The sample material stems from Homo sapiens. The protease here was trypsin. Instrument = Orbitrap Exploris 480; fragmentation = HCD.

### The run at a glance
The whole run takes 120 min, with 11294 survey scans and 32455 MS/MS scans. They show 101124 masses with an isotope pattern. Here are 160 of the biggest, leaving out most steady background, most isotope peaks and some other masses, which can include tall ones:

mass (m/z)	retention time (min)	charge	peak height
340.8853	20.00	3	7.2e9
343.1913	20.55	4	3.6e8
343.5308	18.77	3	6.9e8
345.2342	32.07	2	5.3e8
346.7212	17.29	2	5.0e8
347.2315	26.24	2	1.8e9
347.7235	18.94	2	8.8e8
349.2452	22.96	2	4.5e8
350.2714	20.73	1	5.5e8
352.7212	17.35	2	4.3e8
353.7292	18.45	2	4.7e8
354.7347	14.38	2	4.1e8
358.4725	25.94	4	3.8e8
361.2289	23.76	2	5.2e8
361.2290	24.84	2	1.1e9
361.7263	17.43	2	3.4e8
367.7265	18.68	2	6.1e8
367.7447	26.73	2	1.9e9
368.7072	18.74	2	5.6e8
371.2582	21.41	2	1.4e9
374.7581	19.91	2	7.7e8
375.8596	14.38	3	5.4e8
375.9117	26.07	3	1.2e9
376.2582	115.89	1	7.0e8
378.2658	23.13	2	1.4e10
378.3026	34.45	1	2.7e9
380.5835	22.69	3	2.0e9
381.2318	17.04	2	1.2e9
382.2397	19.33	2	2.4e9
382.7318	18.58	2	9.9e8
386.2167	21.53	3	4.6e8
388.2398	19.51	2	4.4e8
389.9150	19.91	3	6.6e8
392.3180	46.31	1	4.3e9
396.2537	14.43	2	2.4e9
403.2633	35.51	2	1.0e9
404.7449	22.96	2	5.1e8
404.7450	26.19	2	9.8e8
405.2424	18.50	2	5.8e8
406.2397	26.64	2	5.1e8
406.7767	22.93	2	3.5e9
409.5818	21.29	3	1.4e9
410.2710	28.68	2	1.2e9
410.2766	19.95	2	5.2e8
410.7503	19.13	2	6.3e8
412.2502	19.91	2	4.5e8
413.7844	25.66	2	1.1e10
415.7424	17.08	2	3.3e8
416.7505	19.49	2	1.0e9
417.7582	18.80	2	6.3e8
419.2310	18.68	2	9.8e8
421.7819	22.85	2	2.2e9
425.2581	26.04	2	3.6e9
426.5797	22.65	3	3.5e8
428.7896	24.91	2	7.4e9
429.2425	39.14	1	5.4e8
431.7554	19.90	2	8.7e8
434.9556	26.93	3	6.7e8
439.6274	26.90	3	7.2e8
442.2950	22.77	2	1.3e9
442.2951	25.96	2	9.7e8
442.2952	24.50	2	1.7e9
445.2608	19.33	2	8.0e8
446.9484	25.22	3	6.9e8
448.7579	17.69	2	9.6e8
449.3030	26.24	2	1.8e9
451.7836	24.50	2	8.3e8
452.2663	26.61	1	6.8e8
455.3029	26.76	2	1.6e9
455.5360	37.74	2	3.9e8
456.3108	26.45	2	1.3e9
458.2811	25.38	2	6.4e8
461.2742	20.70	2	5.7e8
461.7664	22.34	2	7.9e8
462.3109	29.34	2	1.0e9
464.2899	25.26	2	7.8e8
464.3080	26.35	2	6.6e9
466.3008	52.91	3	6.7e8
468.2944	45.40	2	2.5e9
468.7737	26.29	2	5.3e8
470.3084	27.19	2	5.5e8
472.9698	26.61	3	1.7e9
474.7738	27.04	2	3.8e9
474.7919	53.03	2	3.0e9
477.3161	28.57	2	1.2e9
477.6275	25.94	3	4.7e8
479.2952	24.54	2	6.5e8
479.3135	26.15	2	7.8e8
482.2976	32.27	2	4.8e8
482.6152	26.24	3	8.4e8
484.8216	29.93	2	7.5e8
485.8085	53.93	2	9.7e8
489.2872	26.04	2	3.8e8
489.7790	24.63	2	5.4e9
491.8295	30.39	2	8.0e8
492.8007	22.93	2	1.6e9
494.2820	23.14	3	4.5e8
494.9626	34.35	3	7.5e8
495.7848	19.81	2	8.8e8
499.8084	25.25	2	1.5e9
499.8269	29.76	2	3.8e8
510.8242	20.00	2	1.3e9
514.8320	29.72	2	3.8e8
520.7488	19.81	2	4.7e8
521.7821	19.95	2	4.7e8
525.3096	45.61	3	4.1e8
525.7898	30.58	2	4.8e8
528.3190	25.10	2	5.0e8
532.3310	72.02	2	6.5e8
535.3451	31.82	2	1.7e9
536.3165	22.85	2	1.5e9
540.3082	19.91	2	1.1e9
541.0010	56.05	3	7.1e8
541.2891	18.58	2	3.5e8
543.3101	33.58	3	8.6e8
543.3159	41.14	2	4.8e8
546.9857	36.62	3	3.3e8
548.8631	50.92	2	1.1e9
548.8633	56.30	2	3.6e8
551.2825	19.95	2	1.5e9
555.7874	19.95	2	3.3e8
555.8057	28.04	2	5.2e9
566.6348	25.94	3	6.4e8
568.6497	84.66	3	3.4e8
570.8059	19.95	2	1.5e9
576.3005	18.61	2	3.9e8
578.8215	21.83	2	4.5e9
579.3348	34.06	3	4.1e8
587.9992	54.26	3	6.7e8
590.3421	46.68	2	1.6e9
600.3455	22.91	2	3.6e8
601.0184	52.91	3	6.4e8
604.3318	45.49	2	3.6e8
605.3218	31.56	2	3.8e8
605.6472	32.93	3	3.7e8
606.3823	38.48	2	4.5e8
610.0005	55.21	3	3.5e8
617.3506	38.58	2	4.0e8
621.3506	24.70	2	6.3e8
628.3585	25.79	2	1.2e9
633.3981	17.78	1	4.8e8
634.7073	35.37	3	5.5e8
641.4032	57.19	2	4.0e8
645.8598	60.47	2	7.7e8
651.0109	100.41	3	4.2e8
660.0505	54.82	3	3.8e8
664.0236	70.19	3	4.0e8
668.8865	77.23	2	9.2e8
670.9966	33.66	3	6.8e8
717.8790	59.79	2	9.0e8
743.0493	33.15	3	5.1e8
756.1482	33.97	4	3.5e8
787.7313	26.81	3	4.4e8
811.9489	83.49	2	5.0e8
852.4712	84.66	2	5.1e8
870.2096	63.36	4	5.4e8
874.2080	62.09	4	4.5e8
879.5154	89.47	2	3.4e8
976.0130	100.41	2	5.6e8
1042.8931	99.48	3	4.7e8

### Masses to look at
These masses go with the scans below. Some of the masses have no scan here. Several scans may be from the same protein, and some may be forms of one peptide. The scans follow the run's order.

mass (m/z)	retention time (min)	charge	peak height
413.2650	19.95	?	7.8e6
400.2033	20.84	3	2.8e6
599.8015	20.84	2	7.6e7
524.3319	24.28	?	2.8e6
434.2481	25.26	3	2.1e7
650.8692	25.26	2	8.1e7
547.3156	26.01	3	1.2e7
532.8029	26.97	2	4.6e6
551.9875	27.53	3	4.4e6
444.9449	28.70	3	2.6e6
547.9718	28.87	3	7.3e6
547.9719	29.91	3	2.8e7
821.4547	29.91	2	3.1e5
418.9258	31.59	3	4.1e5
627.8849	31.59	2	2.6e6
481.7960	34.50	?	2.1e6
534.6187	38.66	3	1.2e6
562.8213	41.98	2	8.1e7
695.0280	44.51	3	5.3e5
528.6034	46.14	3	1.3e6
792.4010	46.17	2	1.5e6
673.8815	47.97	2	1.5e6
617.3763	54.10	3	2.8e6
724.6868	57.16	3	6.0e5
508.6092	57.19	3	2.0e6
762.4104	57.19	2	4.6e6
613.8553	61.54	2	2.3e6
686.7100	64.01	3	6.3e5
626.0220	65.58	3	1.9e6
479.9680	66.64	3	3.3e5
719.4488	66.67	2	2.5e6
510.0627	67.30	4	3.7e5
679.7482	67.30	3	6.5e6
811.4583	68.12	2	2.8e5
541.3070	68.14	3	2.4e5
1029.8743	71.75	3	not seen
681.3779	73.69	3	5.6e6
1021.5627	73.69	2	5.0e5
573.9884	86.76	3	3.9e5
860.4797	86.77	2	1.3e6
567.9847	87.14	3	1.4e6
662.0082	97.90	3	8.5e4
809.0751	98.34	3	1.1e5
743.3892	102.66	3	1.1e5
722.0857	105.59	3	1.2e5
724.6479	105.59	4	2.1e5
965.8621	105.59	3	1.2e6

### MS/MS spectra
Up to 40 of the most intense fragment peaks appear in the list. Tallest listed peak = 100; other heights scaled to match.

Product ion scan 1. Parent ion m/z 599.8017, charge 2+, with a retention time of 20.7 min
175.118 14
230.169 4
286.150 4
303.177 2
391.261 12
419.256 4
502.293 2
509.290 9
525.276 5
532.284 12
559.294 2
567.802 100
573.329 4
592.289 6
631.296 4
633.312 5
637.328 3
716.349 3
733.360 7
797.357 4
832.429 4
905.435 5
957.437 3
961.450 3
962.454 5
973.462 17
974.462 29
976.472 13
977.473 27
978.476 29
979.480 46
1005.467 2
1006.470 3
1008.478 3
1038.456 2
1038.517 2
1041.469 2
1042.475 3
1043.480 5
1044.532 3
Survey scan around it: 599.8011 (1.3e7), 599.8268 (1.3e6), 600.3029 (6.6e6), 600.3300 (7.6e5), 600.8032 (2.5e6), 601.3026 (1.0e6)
Peak labels: 175.118: y1; 286.150: y2-17; 303.177: y2; 391.261: a1; 419.256: b1; 502.293: b2-64; 567.802: parent-64^2; 573.329: b3-64; 633.312: y5; 637.328: b3; 716.349: y6-64; 733.360: b4-64; 797.357: b4; 832.429: b5-64; 1006.470: b6-18
Candidate sequences:
#1 [+304.2071]-NM[+15.9949]AC[+57.0215]VQR: 0.90

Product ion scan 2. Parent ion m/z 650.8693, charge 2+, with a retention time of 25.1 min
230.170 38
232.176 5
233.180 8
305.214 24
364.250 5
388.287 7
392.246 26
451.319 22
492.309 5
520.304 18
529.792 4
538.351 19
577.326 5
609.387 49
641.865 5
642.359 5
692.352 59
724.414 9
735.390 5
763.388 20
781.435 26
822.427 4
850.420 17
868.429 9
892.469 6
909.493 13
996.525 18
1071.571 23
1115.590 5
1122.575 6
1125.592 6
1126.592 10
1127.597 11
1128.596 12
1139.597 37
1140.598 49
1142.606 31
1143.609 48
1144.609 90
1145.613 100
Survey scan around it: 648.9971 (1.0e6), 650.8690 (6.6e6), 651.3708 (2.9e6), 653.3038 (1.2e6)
Peak labels: 305.214: tag ion; 364.250: a1; 392.246: b1; 451.319: y1; 492.309: a2; 520.304: b2; 538.351: y2; 577.326: b3; 609.387: y3; 641.865: parent-18^2; 642.359: parent-17^2; 692.352: b4; 724.414: y4; 735.390: a5; 763.388: b5; 781.435: y5; 822.427: a6; 850.420: b6; 892.469: y6-17; 909.493: y6
Candidate sequences:
#1 [+304.2071]-SQGDASK[+304.2071]: 0.99

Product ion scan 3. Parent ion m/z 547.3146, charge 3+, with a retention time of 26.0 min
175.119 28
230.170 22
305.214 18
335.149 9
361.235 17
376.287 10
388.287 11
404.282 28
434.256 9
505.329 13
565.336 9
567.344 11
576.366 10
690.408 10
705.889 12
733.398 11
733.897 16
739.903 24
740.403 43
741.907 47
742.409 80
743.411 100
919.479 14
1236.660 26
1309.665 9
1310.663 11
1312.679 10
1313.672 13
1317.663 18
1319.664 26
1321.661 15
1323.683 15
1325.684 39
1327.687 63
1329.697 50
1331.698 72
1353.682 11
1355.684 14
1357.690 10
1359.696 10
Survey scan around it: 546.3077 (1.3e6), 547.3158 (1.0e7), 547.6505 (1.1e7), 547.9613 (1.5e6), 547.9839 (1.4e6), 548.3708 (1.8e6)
Peak labels: 175.119: y1; 305.214: tag ion; 361.235: y3^2; 376.287: a1; 404.282: b1; 505.329: b2; 576.366: b3; 690.408: b4; 919.479: b6; 1236.660: y8
Candidate sequences:
#1 [+304.2071]-VTANNDK[+304.2071]NR: 0.99

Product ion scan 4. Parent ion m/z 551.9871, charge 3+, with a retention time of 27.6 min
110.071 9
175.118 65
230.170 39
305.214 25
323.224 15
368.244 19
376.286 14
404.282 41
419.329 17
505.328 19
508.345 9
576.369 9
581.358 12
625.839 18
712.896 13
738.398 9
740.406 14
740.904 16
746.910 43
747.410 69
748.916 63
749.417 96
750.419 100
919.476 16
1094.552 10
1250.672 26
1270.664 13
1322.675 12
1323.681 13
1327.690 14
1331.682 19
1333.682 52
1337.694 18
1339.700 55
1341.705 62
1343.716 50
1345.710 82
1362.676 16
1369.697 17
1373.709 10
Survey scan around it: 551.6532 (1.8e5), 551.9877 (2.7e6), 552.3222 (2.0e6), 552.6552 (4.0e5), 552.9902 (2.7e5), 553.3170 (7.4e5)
Peak labels: 175.118: y1; 305.214: tag ion; 376.286: a1; 404.282: b1; 505.328: b2; 576.369: b3; 625.839: y8^2; 1250.672: y8
Candidate sequences:
#1 [+304.2071]-VTANND[+14.0157]K[+304.2071]NR: 0.30
#2 [+304.2071]-VTANNDK[+304.2071]NR[+14.0157]: 0.05

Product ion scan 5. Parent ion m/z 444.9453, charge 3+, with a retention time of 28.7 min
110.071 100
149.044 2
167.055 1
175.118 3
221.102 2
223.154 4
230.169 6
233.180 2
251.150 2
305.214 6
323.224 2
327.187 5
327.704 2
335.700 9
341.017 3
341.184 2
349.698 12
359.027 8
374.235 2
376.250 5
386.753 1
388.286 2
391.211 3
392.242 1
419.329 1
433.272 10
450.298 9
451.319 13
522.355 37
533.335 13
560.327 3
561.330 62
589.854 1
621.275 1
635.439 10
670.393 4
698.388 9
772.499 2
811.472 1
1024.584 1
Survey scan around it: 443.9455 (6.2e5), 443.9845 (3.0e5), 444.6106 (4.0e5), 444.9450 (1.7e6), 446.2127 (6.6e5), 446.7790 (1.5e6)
Peak labels: 110.071: immonium H; 223.154: int(HI-28); 251.150: int(HI); 305.214: tag ion; 341.184: b4-17^2; 349.698: b4^2; 376.250: b1; 386.753: y4^2; 433.272: b2; 451.319: y1; 522.355: y2; 533.335: a3; 561.330: b3; 635.439: y3; 670.393: a4; 698.388: b4; 772.499: y4; 811.472: b5
Candidate sequences:
#1 [+304.2071]-AGQHIAK[+304.2071]: 0.99

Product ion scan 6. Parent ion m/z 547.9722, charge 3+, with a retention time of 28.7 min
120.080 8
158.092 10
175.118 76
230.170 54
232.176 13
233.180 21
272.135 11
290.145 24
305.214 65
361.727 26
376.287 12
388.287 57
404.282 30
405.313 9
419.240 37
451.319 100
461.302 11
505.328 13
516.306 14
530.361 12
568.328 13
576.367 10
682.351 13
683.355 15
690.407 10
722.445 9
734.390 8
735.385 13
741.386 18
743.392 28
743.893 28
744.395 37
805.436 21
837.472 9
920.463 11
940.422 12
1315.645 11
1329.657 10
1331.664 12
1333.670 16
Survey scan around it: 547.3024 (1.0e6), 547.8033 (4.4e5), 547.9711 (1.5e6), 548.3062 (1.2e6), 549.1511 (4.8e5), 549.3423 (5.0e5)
Compared with scan 3, the neutral mass is about 1.97 Da heavier. The peaks in common include that scan's b1, b2, b3, b4 and y1.
Peak labels: 158.092: y1-17; 175.118: y1; 272.135: y2-18; 290.145: y2; 305.214: tag ion; 361.727: y3^2; 376.287: a1; 404.282: b1; 419.240: y4^2; 505.328: b2; 576.367: b3; 690.407: b4; 722.445: y3; 805.436: b5; 837.472: y4; 920.463: b6
Candidate sequences:
#1 [+304.2071]-VTANN[+0.9840]DK[+304.2071]N[+0.9840]R: 0.99

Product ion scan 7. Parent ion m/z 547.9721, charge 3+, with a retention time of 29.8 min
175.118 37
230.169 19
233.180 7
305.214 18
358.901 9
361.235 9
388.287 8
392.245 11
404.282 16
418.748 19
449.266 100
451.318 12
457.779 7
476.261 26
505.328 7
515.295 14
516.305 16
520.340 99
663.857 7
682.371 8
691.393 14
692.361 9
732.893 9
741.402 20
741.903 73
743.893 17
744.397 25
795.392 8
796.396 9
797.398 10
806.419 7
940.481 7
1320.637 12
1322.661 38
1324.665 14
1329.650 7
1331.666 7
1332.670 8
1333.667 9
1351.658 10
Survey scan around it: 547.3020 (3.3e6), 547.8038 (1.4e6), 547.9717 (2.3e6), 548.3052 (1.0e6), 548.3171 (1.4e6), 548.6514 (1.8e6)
The same precursor as scan 6. A modification may sit on another residue here, which would move the fragments between the two sites. Shared peaks include scan 6's b1, b2 and y1.
Peak labels: 175.118: y1; 305.214: tag ion; 361.235: y3^2; 404.282: b1; 418.748: y4^2; 476.261: y5^2; 505.328: b2; 691.393: b4; 806.419: b5
Candidate sequences:
#1 [+304.2071]-VTAN[+0.9840]N[+0.9840]DK[+304.2071]NR: 0.98

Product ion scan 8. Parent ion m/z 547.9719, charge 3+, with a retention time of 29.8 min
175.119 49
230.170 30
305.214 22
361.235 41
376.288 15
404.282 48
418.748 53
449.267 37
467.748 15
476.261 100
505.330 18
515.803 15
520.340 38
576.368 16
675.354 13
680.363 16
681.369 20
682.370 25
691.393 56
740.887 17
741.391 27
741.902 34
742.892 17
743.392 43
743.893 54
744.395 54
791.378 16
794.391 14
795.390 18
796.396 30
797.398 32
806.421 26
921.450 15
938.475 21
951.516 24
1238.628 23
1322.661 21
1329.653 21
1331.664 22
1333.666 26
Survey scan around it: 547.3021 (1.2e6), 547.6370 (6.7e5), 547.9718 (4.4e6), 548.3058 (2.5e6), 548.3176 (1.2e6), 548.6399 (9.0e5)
Same precursor as scan 7 and at about the same time. Shared peaks include scan 7's b1, b2, b4, b5, y1, y3^2, y4^2 and y5^2.
Peak labels: 175.119: y1; 305.214: tag ion; 361.235: y3^2; 376.288: a1; 404.282: b1; 418.748: y4^2; 467.748: y5-17^2; 476.261: y5^2; 505.330: b2; 576.368: b3; 691.393: b4; 806.421: b5; 921.450: b6; 951.516: y5; 1238.628: y8
Candidate sequences:
#1 [+304.2071]-VTAN[+0.9840]N[+0.9840]DK[+304.2071]NR: 0.99

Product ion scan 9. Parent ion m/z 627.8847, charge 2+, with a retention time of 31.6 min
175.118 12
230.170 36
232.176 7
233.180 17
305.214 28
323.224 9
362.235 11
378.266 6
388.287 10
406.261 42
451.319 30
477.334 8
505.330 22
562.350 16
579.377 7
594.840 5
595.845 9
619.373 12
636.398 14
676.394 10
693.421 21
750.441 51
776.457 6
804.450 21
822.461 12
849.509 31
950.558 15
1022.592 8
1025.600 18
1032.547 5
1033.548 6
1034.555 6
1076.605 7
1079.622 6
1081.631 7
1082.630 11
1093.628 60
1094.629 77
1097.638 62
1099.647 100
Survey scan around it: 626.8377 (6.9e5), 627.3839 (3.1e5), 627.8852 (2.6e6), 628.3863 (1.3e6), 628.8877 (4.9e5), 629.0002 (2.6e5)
Peak labels: 305.214: tag ion; 378.266: a1; 406.261: b1; 451.319: y1; 477.334: a2; 505.330: b2; 562.350: b3; 579.377: y2; 619.373: b4; 636.398: y3; 676.394: b5; 693.421: y4; 750.441: y5; 776.457: a6; 804.450: b6; 849.509: y6
Candidate sequences:
#1 [+304.2071]-TVGGGQK[+304.2071]: 0.99

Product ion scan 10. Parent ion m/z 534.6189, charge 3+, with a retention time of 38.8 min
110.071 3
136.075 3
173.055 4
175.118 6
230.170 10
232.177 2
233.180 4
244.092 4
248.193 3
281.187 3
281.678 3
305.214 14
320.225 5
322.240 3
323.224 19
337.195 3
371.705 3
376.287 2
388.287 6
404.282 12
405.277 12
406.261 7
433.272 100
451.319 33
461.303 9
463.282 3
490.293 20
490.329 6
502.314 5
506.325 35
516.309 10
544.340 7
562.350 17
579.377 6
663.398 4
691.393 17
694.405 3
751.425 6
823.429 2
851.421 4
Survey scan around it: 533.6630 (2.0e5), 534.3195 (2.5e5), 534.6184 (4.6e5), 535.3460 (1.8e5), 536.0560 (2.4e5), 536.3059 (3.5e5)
Peak labels: 281.678: y2-17^2; 305.214: tag ion; 376.287: a1; 404.282: b1; 451.319: y1; 461.303: b2; 544.340: b3-18; 562.350: b3; 579.377: y2; 663.398: a4; 691.393: b4; 694.405: y3; 751.425: y4; 823.429: a5; 851.421: b5
Candidate sequences:
#1 [+304.2071]-VGTEC[+57.0215]GN[+0.9840]QK[+304.2071]: 0.95

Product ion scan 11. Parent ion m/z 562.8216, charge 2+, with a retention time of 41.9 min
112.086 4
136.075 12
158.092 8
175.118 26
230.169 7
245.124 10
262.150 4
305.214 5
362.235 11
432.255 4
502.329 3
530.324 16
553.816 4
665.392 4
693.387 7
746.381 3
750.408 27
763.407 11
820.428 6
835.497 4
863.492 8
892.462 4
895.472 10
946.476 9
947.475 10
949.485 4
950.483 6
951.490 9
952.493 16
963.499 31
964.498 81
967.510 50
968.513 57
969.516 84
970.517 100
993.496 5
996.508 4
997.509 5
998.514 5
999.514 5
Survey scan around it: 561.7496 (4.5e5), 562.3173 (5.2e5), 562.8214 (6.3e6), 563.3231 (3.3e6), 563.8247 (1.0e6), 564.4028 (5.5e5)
Peak labels: 112.086: immonium R-17; 136.075: immonium Y; 158.092: y1-17; 175.118: y1; 245.124: y2-17; 262.150: y2; 305.214: tag ion; 362.235: b1; 432.255: y4; 502.329: a3; 530.324: b3; 553.816: parent-18^2; 665.392: a4; 693.387: b4; 746.381: y7-17; 750.408: b5; 763.407: y7; 835.497: a6; 863.492: b6
Candidate sequences:
#1 [+304.2071]-GPAYGLSR: 0.99

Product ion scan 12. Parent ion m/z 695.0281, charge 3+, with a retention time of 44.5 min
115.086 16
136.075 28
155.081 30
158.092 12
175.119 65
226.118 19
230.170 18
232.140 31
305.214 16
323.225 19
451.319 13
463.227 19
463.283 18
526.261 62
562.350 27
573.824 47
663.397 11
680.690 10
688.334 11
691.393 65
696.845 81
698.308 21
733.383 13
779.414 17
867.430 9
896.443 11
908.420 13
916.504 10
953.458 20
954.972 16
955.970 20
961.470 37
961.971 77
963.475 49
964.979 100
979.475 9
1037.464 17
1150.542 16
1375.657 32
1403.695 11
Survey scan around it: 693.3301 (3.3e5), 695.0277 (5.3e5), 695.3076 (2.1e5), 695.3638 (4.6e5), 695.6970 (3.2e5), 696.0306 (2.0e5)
Peak labels: 136.075: immonium Y; 158.092: y1-17; 175.119: y1; 226.118: int(PQ); 305.214: tag ion; 463.227: y8^2; 463.283: b2; 526.261: y4; 562.350: b3; 663.397: a4; 688.334: y12-17^2; 691.393: b4; 696.845: y12^2; 698.308: y6; 779.414: b12^2; 908.420: y8-17; 916.504: b6; 1037.464: y9-17; 1150.542: y10-17; 1375.657: y12-17
Candidate sequences:
#1 [+304.2071]-GTVEPQLEARGDSTYR: 0.99

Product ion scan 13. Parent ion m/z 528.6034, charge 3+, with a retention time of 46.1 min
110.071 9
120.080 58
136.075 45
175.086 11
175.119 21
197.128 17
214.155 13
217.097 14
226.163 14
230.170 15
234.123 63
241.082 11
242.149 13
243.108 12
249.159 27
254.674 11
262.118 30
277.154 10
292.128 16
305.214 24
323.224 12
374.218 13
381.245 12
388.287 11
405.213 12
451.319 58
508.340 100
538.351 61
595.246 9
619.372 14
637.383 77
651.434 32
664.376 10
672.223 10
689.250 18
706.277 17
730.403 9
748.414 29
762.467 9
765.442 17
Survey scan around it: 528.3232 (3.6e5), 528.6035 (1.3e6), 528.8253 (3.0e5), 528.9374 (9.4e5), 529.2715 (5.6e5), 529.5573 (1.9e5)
Peak labels: 120.080: immonium F; 214.155: int(QL-28); 226.163: y1^2; 234.123: a2; 242.149: int(QL); 243.108: int(NQ); 254.674: y2^2; 262.118: b2; 305.214: tag ion; 374.218: y4-18^2; 451.319: y1; 508.340: y2; 619.372: y3-18; 637.383: y3; 689.250: b6-17; 706.277: b6; 748.414: y4-17; 765.442: y4
Candidate sequences:
#1 NFSDNQLQEGK[+304.2071]: 0.99

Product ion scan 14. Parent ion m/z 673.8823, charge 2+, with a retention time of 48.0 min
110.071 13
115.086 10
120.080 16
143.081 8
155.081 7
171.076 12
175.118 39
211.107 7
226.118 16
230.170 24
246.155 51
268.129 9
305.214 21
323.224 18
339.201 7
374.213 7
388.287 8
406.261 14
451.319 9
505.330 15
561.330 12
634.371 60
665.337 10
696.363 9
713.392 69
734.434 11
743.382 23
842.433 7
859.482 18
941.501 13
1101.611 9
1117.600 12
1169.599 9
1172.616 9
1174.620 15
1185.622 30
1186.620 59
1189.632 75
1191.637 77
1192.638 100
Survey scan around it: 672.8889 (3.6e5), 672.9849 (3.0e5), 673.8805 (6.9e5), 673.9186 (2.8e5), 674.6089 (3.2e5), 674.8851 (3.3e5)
Peak labels: 175.118: y1; 246.155: y2; 305.214: tag ion; 339.201: int(PQL); 406.261: b1; 505.330: b2; 634.371: b3; 696.363: y6-17; 713.392: y6; 842.433: y7; 859.482: b5; 941.501: y8; 1101.611: b7
Candidate sequences:
#1 [+304.2071]-TVEPQLEAR: 0.99

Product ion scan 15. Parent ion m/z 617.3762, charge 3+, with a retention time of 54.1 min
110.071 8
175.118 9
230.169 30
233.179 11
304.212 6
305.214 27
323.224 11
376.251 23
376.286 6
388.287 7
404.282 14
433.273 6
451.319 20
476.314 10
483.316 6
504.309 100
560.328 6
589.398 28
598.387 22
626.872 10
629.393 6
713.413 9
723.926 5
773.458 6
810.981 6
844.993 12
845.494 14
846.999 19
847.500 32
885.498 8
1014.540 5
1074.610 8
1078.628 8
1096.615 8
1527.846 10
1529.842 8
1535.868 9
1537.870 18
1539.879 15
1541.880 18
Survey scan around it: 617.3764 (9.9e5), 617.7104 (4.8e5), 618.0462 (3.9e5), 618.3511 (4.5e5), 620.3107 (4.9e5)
Peak labels: 305.214: tag ion; 376.286: a1; 404.282: b1; 451.319: y1; 483.316: b3^2; 598.387: y2; 626.872: b6^2; 713.413: y3; 723.926: y7^2; 885.498: y5; 1014.540: y6
Candidate sequences:
#1 [+304.2071]-VK[+304.2071]ETADFK[+304.2071]: 0.99

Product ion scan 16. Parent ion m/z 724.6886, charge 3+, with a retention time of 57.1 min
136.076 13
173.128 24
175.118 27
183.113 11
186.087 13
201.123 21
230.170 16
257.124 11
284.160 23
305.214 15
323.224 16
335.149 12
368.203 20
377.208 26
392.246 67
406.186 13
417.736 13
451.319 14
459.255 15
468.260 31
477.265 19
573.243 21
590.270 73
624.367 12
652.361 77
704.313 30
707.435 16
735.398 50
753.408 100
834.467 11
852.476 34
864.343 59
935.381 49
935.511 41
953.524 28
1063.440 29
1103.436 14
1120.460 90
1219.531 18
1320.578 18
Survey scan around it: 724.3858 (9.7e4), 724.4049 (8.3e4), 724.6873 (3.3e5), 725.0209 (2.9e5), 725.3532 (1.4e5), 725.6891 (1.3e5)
Peak labels: 136.076: immonium Y; 173.128: int(TV-28); 175.118: y1; 183.113: int(TV-18); 186.087: int(GQ); 201.123: int(TV); 257.124: int(GQA); 305.214: tag ion; 335.149: y2; 392.246: b1; 406.186: y3; 573.243: y5-17; 590.270: y5; 624.367: a3; 652.361: b3; 704.313: y6; 735.398: b4-18; 753.408: b4; 834.467: b5-18; 852.476: b5; 864.343: y7; 935.381: y8; 935.511: b6-18; 953.524: b6; 1063.440: y9; 1103.436: y10-17; 1120.460: y10; 1219.531: y11; 1320.578: y12
Candidate sequences:
#1 [+304.2071]-SPYTVTVGQAC[+57.0215]NPSAC[+57.0215]R: 0.99

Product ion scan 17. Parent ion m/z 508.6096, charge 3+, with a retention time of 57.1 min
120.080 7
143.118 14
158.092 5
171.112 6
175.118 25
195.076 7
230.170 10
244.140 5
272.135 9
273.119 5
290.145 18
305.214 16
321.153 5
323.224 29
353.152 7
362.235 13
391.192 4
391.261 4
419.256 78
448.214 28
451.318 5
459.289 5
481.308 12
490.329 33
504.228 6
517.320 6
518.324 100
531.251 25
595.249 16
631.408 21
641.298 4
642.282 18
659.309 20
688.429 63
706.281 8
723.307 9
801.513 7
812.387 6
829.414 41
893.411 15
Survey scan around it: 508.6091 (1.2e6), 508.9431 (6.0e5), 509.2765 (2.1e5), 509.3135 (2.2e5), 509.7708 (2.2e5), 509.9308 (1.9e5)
Peak labels: 143.118: int(IG-28); 158.092: y1-17; 171.112: int(IG); 175.118: y1; 272.135: y2-18; 273.119: y2-17; 290.145: y2; 305.214: tag ion; 353.152: y6-18^2; 391.192: y3; 391.261: a1; 419.256: b1; 448.214: y4; 490.329: a2; 518.324: b2; 531.251: y5-64; 595.249: y5; 631.408: b3; 659.309: y6-64; 688.429: b4; 706.281: y6-17; 723.307: y6; 801.513: b5; 829.414: y8-64; 893.411: y8
Candidate sequences:
#1 [+304.2071]-NVIGLQM[+15.9949]GTN[+0.9840]R: 0.99

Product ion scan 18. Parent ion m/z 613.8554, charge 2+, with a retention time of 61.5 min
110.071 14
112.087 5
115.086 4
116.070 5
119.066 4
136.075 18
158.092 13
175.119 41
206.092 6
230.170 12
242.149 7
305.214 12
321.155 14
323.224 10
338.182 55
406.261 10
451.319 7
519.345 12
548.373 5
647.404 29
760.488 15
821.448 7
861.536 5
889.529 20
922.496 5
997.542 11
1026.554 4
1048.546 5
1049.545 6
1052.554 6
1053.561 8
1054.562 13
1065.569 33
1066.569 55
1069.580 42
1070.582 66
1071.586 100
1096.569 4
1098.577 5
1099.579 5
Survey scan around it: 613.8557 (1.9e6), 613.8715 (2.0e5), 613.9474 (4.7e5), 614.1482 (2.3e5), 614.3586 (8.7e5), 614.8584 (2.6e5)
Peak labels: 112.087: immonium R-17; 136.075: immonium Y; 158.092: y1-17; 175.119: y1; 305.214: tag ion; 321.155: y2-17; 338.182: y2; 406.261: b1; 519.345: b2; 647.404: b3; 760.488: b4; 821.448: y6; 861.536: a5; 889.529: b5
Candidate sequences:
#1 [+304.2071]-TLQLEYR: 0.99

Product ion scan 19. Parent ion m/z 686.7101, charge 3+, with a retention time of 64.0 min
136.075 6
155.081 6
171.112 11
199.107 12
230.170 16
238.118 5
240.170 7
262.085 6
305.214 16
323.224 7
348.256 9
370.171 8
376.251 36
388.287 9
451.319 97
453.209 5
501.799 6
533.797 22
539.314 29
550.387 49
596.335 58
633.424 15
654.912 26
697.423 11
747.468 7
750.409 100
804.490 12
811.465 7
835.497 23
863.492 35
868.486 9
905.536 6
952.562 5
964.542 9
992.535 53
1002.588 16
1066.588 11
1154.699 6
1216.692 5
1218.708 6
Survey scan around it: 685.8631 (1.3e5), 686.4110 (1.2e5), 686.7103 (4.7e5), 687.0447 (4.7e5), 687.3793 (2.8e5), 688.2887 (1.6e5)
Peak labels: 136.075: immonium Y; 155.081: int(GP); 171.112: int(GI); 199.107: int(PT); 262.085: int(NM[+15.9949]); 305.214: tag ion; 348.256: a1; 370.171: int(PTGN); 376.251: b1; 451.319: y1; 501.799: y7-64^2; 533.797: y7^2; 539.314: b2; 550.387: y2; 596.335: b3; 633.424: y3-64; 697.423: y3; 747.468: y4-64; 750.409: b5; 804.490: y5-64; 811.465: y4; 835.497: a6; 863.492: b6; 868.486: y5; 905.536: y6-64; 964.542: a7; 992.535: b7; 1002.588: y7-64; 1066.588: y7
Candidate sequences:
#1 [+304.2071]-AYGPGIEPTGNM[+15.9949]VK[+304.2071]: 0.99

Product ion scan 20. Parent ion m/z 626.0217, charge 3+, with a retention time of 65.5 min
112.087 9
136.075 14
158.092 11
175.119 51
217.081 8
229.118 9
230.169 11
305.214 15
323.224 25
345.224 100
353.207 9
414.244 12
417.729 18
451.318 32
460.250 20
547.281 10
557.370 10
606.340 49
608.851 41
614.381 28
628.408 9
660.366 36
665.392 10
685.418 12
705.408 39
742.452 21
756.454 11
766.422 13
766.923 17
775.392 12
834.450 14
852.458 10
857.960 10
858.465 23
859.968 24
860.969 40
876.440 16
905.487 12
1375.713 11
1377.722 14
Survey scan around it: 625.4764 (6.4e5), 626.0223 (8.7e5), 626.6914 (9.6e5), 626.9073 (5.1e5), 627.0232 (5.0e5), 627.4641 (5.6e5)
Peak labels: 112.087: immonium R-17; 158.092: y1-17; 175.119: y1; 217.081: int(TD); 229.118: int(DL); 305.214: tag ion; 323.224: b3^2; 345.224: y3; 460.250: y4; 547.281: y5; 557.370: b2-17; 608.851: b8^2; 628.408: b3-17; 660.366: y6; 665.392: b9^2; 742.452: b4-17; 766.422: b11^2; 766.923: b11^2+i; 775.392: y7; 876.440: y8
Candidate sequences:
#1 [+304.2071]-RIANLQTDLSDGLR: 0.99

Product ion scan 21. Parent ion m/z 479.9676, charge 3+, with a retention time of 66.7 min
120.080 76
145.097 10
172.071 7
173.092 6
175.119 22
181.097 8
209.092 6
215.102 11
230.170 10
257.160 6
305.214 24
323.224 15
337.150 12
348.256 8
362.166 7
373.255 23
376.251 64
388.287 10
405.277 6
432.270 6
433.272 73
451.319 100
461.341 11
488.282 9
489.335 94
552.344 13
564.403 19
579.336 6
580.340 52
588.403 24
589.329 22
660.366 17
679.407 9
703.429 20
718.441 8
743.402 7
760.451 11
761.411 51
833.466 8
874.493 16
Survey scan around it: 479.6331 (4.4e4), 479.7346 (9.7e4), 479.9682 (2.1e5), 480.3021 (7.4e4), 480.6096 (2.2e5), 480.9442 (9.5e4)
Peak labels: 172.071: int(GN); 215.102: int(VD); 305.214: tag ion; 348.256: a1; 376.251: b1; 451.319: y1; 461.341: a2; 489.335: b2; 564.403: y2; 588.403: b3; 703.429: b4; 718.441: y4-17; 760.451: b5; 833.466: y5-17; 874.493: b6
Candidate sequences:
#1 [+304.2071]-AIVDGNLK[+304.2071]: 0.99

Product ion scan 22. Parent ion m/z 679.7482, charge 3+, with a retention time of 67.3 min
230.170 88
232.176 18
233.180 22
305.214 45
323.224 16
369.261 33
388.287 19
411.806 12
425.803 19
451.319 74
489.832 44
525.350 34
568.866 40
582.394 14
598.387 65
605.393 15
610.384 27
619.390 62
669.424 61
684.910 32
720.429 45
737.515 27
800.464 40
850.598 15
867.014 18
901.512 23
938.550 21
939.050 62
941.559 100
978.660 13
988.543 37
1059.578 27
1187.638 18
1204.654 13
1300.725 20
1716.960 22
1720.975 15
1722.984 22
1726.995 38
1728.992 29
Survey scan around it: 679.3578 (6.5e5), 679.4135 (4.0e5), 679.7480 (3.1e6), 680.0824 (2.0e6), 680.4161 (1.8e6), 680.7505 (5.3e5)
Peak labels: 305.214: tag ion; 369.261: b1^2; 425.803: b2^2; 451.319: y1; 489.832: b3^2; 525.350: b4^2; 568.866: b5^2; 598.387: y2; 610.384: b6-18^2; 619.390: b6^2; 669.424: y3; 684.910: b7^2; 720.429: b8^2; 737.515: b1; 800.464: y4; 850.598: b2; 901.512: y5; 978.660: b3; 988.543: y6; 1059.578: y7; 1187.638: y8; 1300.725: y9
Candidate sequences:
#1 [+304.2071]-K[+304.2071]IQASTMAFK[+304.2071]: 0.99

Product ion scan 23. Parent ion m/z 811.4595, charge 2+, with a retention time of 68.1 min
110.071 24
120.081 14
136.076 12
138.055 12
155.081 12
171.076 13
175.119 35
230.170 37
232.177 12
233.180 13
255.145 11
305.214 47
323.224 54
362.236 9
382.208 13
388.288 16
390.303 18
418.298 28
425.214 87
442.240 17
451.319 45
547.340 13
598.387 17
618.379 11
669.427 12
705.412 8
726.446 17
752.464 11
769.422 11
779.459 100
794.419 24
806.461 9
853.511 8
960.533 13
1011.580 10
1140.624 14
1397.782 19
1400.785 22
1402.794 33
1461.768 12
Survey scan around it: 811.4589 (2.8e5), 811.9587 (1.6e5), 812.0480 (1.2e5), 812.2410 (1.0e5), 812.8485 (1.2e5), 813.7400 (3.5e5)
Compared with scan 22, the neutral mass is about 415.32 Da lighter. Recurring here: scan 22's y1, y2 and y3.
Peak labels: 120.081: immonium F; 305.214: tag ion; 390.303: a1; 418.298: b1; 451.319: y1; 547.340: b2; 598.387: y2; 618.379: b3; 669.427: y3; 705.412: b4; 752.464: y4-64; 779.459: parent-64^2; 806.461: b5; 853.511: y5-64; 960.533: b7-64; 1011.580: y7-64; 1140.624: y8-64
Candidate sequences:
#1 [+304.2071]-IQ[+0.9840]ASTM[+15.9949]AFK[+304.2071]: 0.99

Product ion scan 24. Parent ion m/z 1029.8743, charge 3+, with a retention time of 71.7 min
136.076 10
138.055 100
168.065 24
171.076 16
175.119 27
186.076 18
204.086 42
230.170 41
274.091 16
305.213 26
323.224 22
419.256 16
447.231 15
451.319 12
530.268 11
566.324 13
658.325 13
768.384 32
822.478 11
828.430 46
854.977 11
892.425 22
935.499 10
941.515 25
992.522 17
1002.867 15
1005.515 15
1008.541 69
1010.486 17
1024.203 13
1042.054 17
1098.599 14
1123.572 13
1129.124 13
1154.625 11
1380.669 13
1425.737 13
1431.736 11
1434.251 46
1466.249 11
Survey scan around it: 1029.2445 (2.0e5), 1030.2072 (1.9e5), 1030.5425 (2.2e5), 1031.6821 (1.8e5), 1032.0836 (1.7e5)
Peak labels: 175.119: y1; 305.213: tag ion; 419.256: b1; 447.231: y4; 530.268: y5-64; 566.324: b2; 658.325: y6-64; 768.384: b4; 828.430: y8-64; 892.425: y8; 935.499: b11^2; 941.515: y9-64; 992.522: b12^2; 1005.515: y9; 1008.541: parent-64^3; 1010.486: b6; 1024.203: parent-17^3; 1042.054: b13^2; 1098.599: b14^2; 1123.572: b7; 1154.625: y11-64; 1380.669: b9
Candidate sequences:
#1 [+304.2071]-NFSDNQLQEGK[+304.2071]NVIGLQM[+15.9949]GTNR: 0.99

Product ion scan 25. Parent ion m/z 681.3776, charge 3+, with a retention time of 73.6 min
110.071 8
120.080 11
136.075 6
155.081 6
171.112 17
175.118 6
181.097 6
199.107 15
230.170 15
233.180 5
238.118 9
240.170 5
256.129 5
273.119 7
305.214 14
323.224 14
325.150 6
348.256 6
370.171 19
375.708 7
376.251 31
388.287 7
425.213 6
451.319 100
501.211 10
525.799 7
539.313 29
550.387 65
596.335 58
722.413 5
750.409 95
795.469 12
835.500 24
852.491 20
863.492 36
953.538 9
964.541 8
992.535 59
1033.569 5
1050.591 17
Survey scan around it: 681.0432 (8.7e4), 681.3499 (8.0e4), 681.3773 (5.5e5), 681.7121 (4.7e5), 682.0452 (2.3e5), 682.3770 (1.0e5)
Relative to scan 19, the neutral mass is about 16.00 Da lighter. The peaks in common include that scan's b1, b2, b3, b5, b6, b7, y1 and y2. Shifted by that mass, divided by the ion's charge: scan 19's y4 to 795.469, y5 to 852.491, y7 to 1050.591, y7^2 to 525.799.
Peak labels: 136.075: immonium Y; 155.081: int(GP); 171.112: int(GI); 181.097: int(PT-18); 199.107: int(PT); 238.118: int(PTG-18); 256.129: int(PTG); 273.119: int(TGN); 305.214: tag ion; 348.256: a1; 370.171: int(PTGN); 376.251: b1; 451.319: y1; 501.211: int(PTGNM); 525.799: y7^2; 539.313: b2; 550.387: y2; 596.335: b3; 722.413: a5; 750.409: b5; 795.469: y4; 835.500: a6; 852.491: y5; 863.492: b6; 953.538: y6; 964.541: a7; 992.535: b7; 1033.569: y7-17; 1050.591: y7
Candidate sequences:
#1 [+304.2071]-AYGPGIEPTGNMVK[+304.2071]: 0.99

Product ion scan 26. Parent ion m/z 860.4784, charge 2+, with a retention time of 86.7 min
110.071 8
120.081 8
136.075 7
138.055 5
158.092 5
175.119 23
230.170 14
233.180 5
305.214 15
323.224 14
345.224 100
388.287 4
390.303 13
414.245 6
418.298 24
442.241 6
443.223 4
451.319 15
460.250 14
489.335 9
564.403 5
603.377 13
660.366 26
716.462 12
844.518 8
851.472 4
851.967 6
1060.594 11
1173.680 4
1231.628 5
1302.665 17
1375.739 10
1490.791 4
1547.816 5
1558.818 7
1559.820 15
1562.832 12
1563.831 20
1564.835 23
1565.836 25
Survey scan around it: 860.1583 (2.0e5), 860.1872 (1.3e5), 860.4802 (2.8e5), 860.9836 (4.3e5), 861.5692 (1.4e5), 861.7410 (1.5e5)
Against scan 20, the neutral mass is about 156.10 Da lighter. The peaks in common include that scan's y1, y3, y4 and y6.
Peak labels: 158.092: y1-17; 175.119: y1; 305.214: tag ion; 345.224: y3; 390.303: a1; 418.298: b1; 442.241: y4-18; 443.223: y4-17; 460.250: y4; 489.335: b2; 603.377: b3; 660.366: y6; 716.462: b4; 844.518: b5; 851.472: parent-18^2; 851.967: parent-17^2; 1060.594: b7; 1173.680: b8; 1231.628: y11; 1302.665: y12; 1375.739: b10
Candidate sequences:
#1 [+304.2071]-IANLQTDLSDGLR: 0.99

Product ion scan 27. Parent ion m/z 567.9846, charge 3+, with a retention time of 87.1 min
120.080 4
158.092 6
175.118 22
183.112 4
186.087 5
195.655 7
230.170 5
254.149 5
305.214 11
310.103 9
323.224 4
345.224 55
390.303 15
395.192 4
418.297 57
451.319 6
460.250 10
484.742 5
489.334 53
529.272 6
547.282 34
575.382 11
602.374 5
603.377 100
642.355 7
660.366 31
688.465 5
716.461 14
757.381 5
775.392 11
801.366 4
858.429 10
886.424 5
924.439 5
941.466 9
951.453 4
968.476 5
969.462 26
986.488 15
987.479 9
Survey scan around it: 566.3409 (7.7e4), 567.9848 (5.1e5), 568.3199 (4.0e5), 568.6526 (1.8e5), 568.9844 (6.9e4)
Peak labels: no ion series assigned
Candidate sequences: no confident match

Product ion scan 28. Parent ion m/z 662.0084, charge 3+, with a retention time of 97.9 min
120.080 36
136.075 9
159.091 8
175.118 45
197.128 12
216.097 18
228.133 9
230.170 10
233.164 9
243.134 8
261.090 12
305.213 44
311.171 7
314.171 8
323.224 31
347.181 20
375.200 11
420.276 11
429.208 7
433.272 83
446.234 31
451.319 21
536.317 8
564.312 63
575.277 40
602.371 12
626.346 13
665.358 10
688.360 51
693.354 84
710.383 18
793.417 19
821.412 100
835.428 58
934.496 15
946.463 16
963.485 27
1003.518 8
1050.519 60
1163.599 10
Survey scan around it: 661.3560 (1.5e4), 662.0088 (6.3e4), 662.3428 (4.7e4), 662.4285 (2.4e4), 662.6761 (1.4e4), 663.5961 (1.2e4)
Peak labels: 120.080: immonium F; 175.118: y1; 216.097: int(SQ); 243.134: int(LQ[+0.9840]); 261.090: int(ME); 305.213: tag ion; 314.171: int(LQ[+0.9840]A); 375.200: y3; 429.208: y4-17; 433.272: b1; 446.234: y4; 536.317: a2; 564.312: b2; 575.277: y5; 665.358: a3; 688.360: y6; 693.354: b3; 793.417: a4; 821.412: b4; 835.428: y7; 934.496: b5; 946.463: y8-17; 963.485: y8; 1003.518: b6-18; 1050.519: y9; 1163.599: y10
Candidate sequences:
#1 [+304.2071]-QMEQISQFLQ[+0.9840]AAER: 0.99

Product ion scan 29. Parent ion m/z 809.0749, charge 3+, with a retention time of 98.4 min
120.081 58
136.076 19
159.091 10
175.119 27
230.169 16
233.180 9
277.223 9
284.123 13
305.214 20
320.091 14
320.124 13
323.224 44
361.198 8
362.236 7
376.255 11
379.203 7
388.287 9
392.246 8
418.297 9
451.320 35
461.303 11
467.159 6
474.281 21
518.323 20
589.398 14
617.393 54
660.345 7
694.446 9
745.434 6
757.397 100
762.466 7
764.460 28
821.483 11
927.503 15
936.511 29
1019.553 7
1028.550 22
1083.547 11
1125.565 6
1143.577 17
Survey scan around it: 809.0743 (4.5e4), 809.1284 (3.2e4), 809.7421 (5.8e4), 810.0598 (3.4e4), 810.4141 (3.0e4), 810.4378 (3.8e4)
Peak labels: 120.081: immonium F; 159.091: immonium W; 175.119: y1; 284.123: int(PAD); 305.214: tag ion; 320.091: int(GDM[+15.9949]); 320.124: int(FGD); 361.198: y2; 362.236: b1; 379.203: y6^2; 461.303: b2; 467.159: int(FGDM[+15.9949]); 474.281: y3; 518.323: b3; 589.398: a4; 617.393: b4; 660.345: y5; 757.397: y6; 764.460: b5; 821.483: b6; 927.503: y8; 936.511: b7; 1019.553: b8-64; 1028.550: y9; 1083.547: b8; 1125.565: y10-18; 1143.577: y10
Candidate sequences:
#1 [+304.2071]-GVGVFGDM[+15.9949]AQDTGIPADIWR: 0.99

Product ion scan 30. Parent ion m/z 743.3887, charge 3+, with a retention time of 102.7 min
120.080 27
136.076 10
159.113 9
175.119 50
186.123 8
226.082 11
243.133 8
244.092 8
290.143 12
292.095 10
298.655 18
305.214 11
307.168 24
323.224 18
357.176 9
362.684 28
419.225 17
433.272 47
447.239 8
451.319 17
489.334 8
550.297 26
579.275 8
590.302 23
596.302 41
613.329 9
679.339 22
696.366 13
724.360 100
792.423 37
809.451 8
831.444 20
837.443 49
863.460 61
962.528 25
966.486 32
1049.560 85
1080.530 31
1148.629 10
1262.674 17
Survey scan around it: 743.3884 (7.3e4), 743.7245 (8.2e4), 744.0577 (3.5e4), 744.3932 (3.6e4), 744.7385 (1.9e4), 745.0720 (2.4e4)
Peak labels: 120.080: immonium F; 175.119: y1; 226.082: int(EN-18); 243.133: int(LE); 244.092: int(EN); 290.143: y2; 292.095: int(M[+31.9898]Q); 305.214: tag ion; 357.176: int(LEN); 433.272: b1; 550.297: y4; 579.275: b2-17; 596.302: b2; 679.339: y5; 696.366: y12^2; 724.360: b3; 792.423: y6; 809.451: a4; 837.443: b4; 863.460: y7; 962.528: y8; 966.486: b5; 1049.560: y9; 1080.530: b6; 1148.629: y10; 1262.674: y11
Candidate sequences:
#1 [+304.2071]-QM[+31.9898]QLENVSVALEFLDR: 0.90

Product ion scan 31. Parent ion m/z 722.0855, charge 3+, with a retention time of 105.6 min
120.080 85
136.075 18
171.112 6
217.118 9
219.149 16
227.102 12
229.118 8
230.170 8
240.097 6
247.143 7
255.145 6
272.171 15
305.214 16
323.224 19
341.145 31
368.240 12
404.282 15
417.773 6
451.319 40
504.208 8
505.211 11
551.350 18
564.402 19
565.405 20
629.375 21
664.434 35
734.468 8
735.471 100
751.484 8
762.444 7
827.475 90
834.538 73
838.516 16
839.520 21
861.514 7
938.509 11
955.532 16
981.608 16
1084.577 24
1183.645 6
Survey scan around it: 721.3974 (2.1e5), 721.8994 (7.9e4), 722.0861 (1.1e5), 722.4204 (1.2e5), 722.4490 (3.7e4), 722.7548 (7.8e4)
Peak labels: 120.080: immonium F; 171.112: int(AV); 219.149: int(VF-28); 229.118: int(VE); 247.143: int(VF); 255.145: y2-17; 272.171: y2; 305.214: tag ion; 404.282: b1; 551.350: b2; 629.375: y5; 664.434: b3; 735.471: b4; 827.475: y7; 834.538: b5; 938.509: y8-17; 955.532: y8; 981.608: b6; 1084.577: y9; 1183.645: y10
Candidate sequences:
#1 [+304.2071]-VFLAVFVEQPTPFLPR: 0.99

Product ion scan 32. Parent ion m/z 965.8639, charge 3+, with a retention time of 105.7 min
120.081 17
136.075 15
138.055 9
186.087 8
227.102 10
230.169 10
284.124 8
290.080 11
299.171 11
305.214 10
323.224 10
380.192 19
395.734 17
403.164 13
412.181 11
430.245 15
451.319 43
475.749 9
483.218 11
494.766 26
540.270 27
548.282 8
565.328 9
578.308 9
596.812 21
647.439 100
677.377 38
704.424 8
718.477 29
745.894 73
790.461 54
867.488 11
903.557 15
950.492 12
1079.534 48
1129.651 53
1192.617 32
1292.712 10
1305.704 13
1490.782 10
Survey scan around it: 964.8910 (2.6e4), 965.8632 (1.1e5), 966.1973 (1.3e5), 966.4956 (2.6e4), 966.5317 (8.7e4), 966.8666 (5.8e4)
Peak labels: 136.075: immonium Y; 186.087: int(NA); 227.102: int(PE); 284.124: int(PEG); 290.080: int(C[+57.0215]E); 299.171: int(INA); 305.214: tag ion; 403.164: int(LC[+57.0215]E); 412.181: int(PEGQ); 451.319: y1; 483.218: int(PEGQA); 565.328: y8^2; 578.308: b3; 647.439: y3; 677.377: b4; 718.477: y4; 790.461: b5; 903.557: y6; 950.492: b6; 1079.534: b7; 1129.651: y8; 1192.617: b8; 1292.712: y9; 1305.704: b9; 1490.782: b11
Candidate sequences:
#1 [+304.2071]-DGTVLC[+57.0215]ELINALYPEGQAPVK[+304.2071]: 0.99

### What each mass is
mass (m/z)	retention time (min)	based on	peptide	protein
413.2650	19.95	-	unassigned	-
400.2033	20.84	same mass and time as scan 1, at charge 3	[+304.2071]-NM[+15.9949]AC[+57.0215]VQR	TAGLN2
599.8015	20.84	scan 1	[+304.2071]-NM[+15.9949]AC[+57.0215]VQR	TAGLN2
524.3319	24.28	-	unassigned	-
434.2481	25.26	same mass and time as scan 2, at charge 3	[+304.2071]-SQGDASK[+304.2071]	FLNA
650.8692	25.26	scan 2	[+304.2071]-SQGDASK[+304.2071]	FLNA
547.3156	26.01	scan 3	[+304.2071]-VTANNDK[+304.2071]NR	FLNA
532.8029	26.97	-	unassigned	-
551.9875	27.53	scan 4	[+304.2071]-VTANND[+14.0157]K[+304.2071]NR (only a guess)	FLNA, if the peptide is right
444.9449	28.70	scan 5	[+304.2071]-AGQHIAK[+304.2071]	FLNA (or a close relative)
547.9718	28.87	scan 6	[+304.2071]-VTANN[+0.9840]DK[+304.2071]N[+0.9840]R	FLNA
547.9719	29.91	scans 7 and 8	[+304.2071]-VTAN[+0.9840]N[+0.9840]DK[+304.2071]NR	FLNA
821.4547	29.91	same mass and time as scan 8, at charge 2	[+304.2071]-VTAN[+0.9840]N[+0.9840]DK[+304.2071]NR	FLNA
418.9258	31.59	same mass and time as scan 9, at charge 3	[+304.2071]-TVGGGQK[+304.2071]	PLOD3
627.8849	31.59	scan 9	[+304.2071]-TVGGGQK[+304.2071]	PLOD3
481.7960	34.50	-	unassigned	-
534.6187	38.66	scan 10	[+304.2071]-VGTEC[+57.0215]GN[+0.9840]QK[+304.2071]	FLNA
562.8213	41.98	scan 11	[+304.2071]-GPAYGLSR	TAGLN2
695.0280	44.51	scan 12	[+304.2071]-GTVEPQLEARGDSTYR	FLNA
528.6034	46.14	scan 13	NFSDNQLQEGK[+304.2071]	TAGLN2
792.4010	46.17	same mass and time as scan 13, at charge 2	NFSDNQLQEGK[+304.2071]	TAGLN2
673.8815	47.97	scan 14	[+304.2071]-TVEPQLEAR	FLNA
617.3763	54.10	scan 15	[+304.2071]-VK[+304.2071]ETADFK[+304.2071]	FLNA
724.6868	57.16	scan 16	[+304.2071]-SPYTVTVGQAC[+57.0215]NPSAC[+57.0215]R	FLNA
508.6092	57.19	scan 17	[+304.2071]-NVIGLQM[+15.9949]GTN[+0.9840]R	TAGLN2
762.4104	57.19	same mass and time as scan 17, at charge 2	[+304.2071]-NVIGLQM[+15.9949]GTN[+0.9840]R	TAGLN2
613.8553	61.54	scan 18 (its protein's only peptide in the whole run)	[+304.2071]-TLQLEYR	CPNE1 (rests on one peptide)
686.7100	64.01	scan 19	[+304.2071]-AYGPGIEPTGNM[+15.9949]VK[+304.2071]	FLNA
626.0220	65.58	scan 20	[+304.2071]-RIANLQTDLSDGLR	FLNA
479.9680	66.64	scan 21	[+304.2071]-AIVDGNLK[+304.2071]	FLNA (or a close relative)
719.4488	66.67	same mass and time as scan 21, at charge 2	[+304.2071]-AIVDGNLK[+304.2071]	FLNA (or a close relative)
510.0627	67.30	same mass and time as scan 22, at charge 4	[+304.2071]-K[+304.2071]IQASTMAFK[+304.2071]	TAGLN2
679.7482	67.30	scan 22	[+304.2071]-K[+304.2071]IQASTMAFK[+304.2071]	TAGLN2
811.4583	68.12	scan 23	[+304.2071]-IQ[+0.9840]ASTM[+15.9949]AFK[+304.2071]	TAGLN2
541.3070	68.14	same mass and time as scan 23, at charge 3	[+304.2071]-IQ[+0.9840]ASTM[+15.9949]AFK[+304.2071]	TAGLN2
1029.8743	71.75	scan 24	[+304.2071]-NFSDNQLQEGK[+304.2071]NVIGLQM[+15.9949]GTNR	TAGLN2
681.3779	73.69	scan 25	[+304.2071]-AYGPGIEPTGNMVK[+304.2071]	FLNA
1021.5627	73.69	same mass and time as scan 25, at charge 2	[+304.2071]-AYGPGIEPTGNMVK[+304.2071]	FLNA
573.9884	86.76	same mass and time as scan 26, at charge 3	[+304.2071]-IANLQTDLSDGLR	FLNA
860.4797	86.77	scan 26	[+304.2071]-IANLQTDLSDGLR	FLNA
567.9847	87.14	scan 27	unassigned	-
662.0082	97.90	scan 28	[+304.2071]-QMEQISQFLQ[+0.9840]AAER	TAGLN2
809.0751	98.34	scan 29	[+304.2071]-GVGVFGDM[+15.9949]AQDTGIPADIWR	MARS1
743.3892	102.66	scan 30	[+304.2071]-QM[+31.9898]QLENVSVALEFLDR	FLNA (or a close relative)
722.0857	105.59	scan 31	[+304.2071]-VFLAVFVEQPTPFLPR	PLOD3
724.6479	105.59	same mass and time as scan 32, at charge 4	[+304.2071]-DGTVLC[+57.0215]ELINALYPEGQAPVK[+304.2071]	TAGLN2
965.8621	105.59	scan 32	[+304.2071]-DGTVLC[+57.0215]ELINALYPEGQAPVK[+304.2071]	TAGLN2

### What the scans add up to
- Scans 1, 11, 13, 17, 22, 23, 24, 28 and 32: 9 peptides of Transgelin-2 (TAGLN2, P37802). These scans cover residues 5-12, 58-102, 121-127 and 161-182 of its 199 residues.
- Scans 2, 3, 5, 6, 7, 8, 10, 12, 14, 15, 16, 19, 20, 21, 25, 26 and 30: 13 peptides of Filamin-A (FLNA, P21333). These scans cover residues 63-76, 101-116, 128-135, 286-299, 332-340, 361-367, 377-383, 428-443, 468-484, 497-504 and 570-578 of its 2647 residues. 3 of the peptides could also come from a close relative. Scan 4 may belong here too.
- Scans 9 and 31: 2 peptides of Multifunctional procollagen lysine hydroxylase and glycosyltransferase LH3 (PLOD3, O60568). These scans cover residues 83-89 and 298-313 of its 738 residues.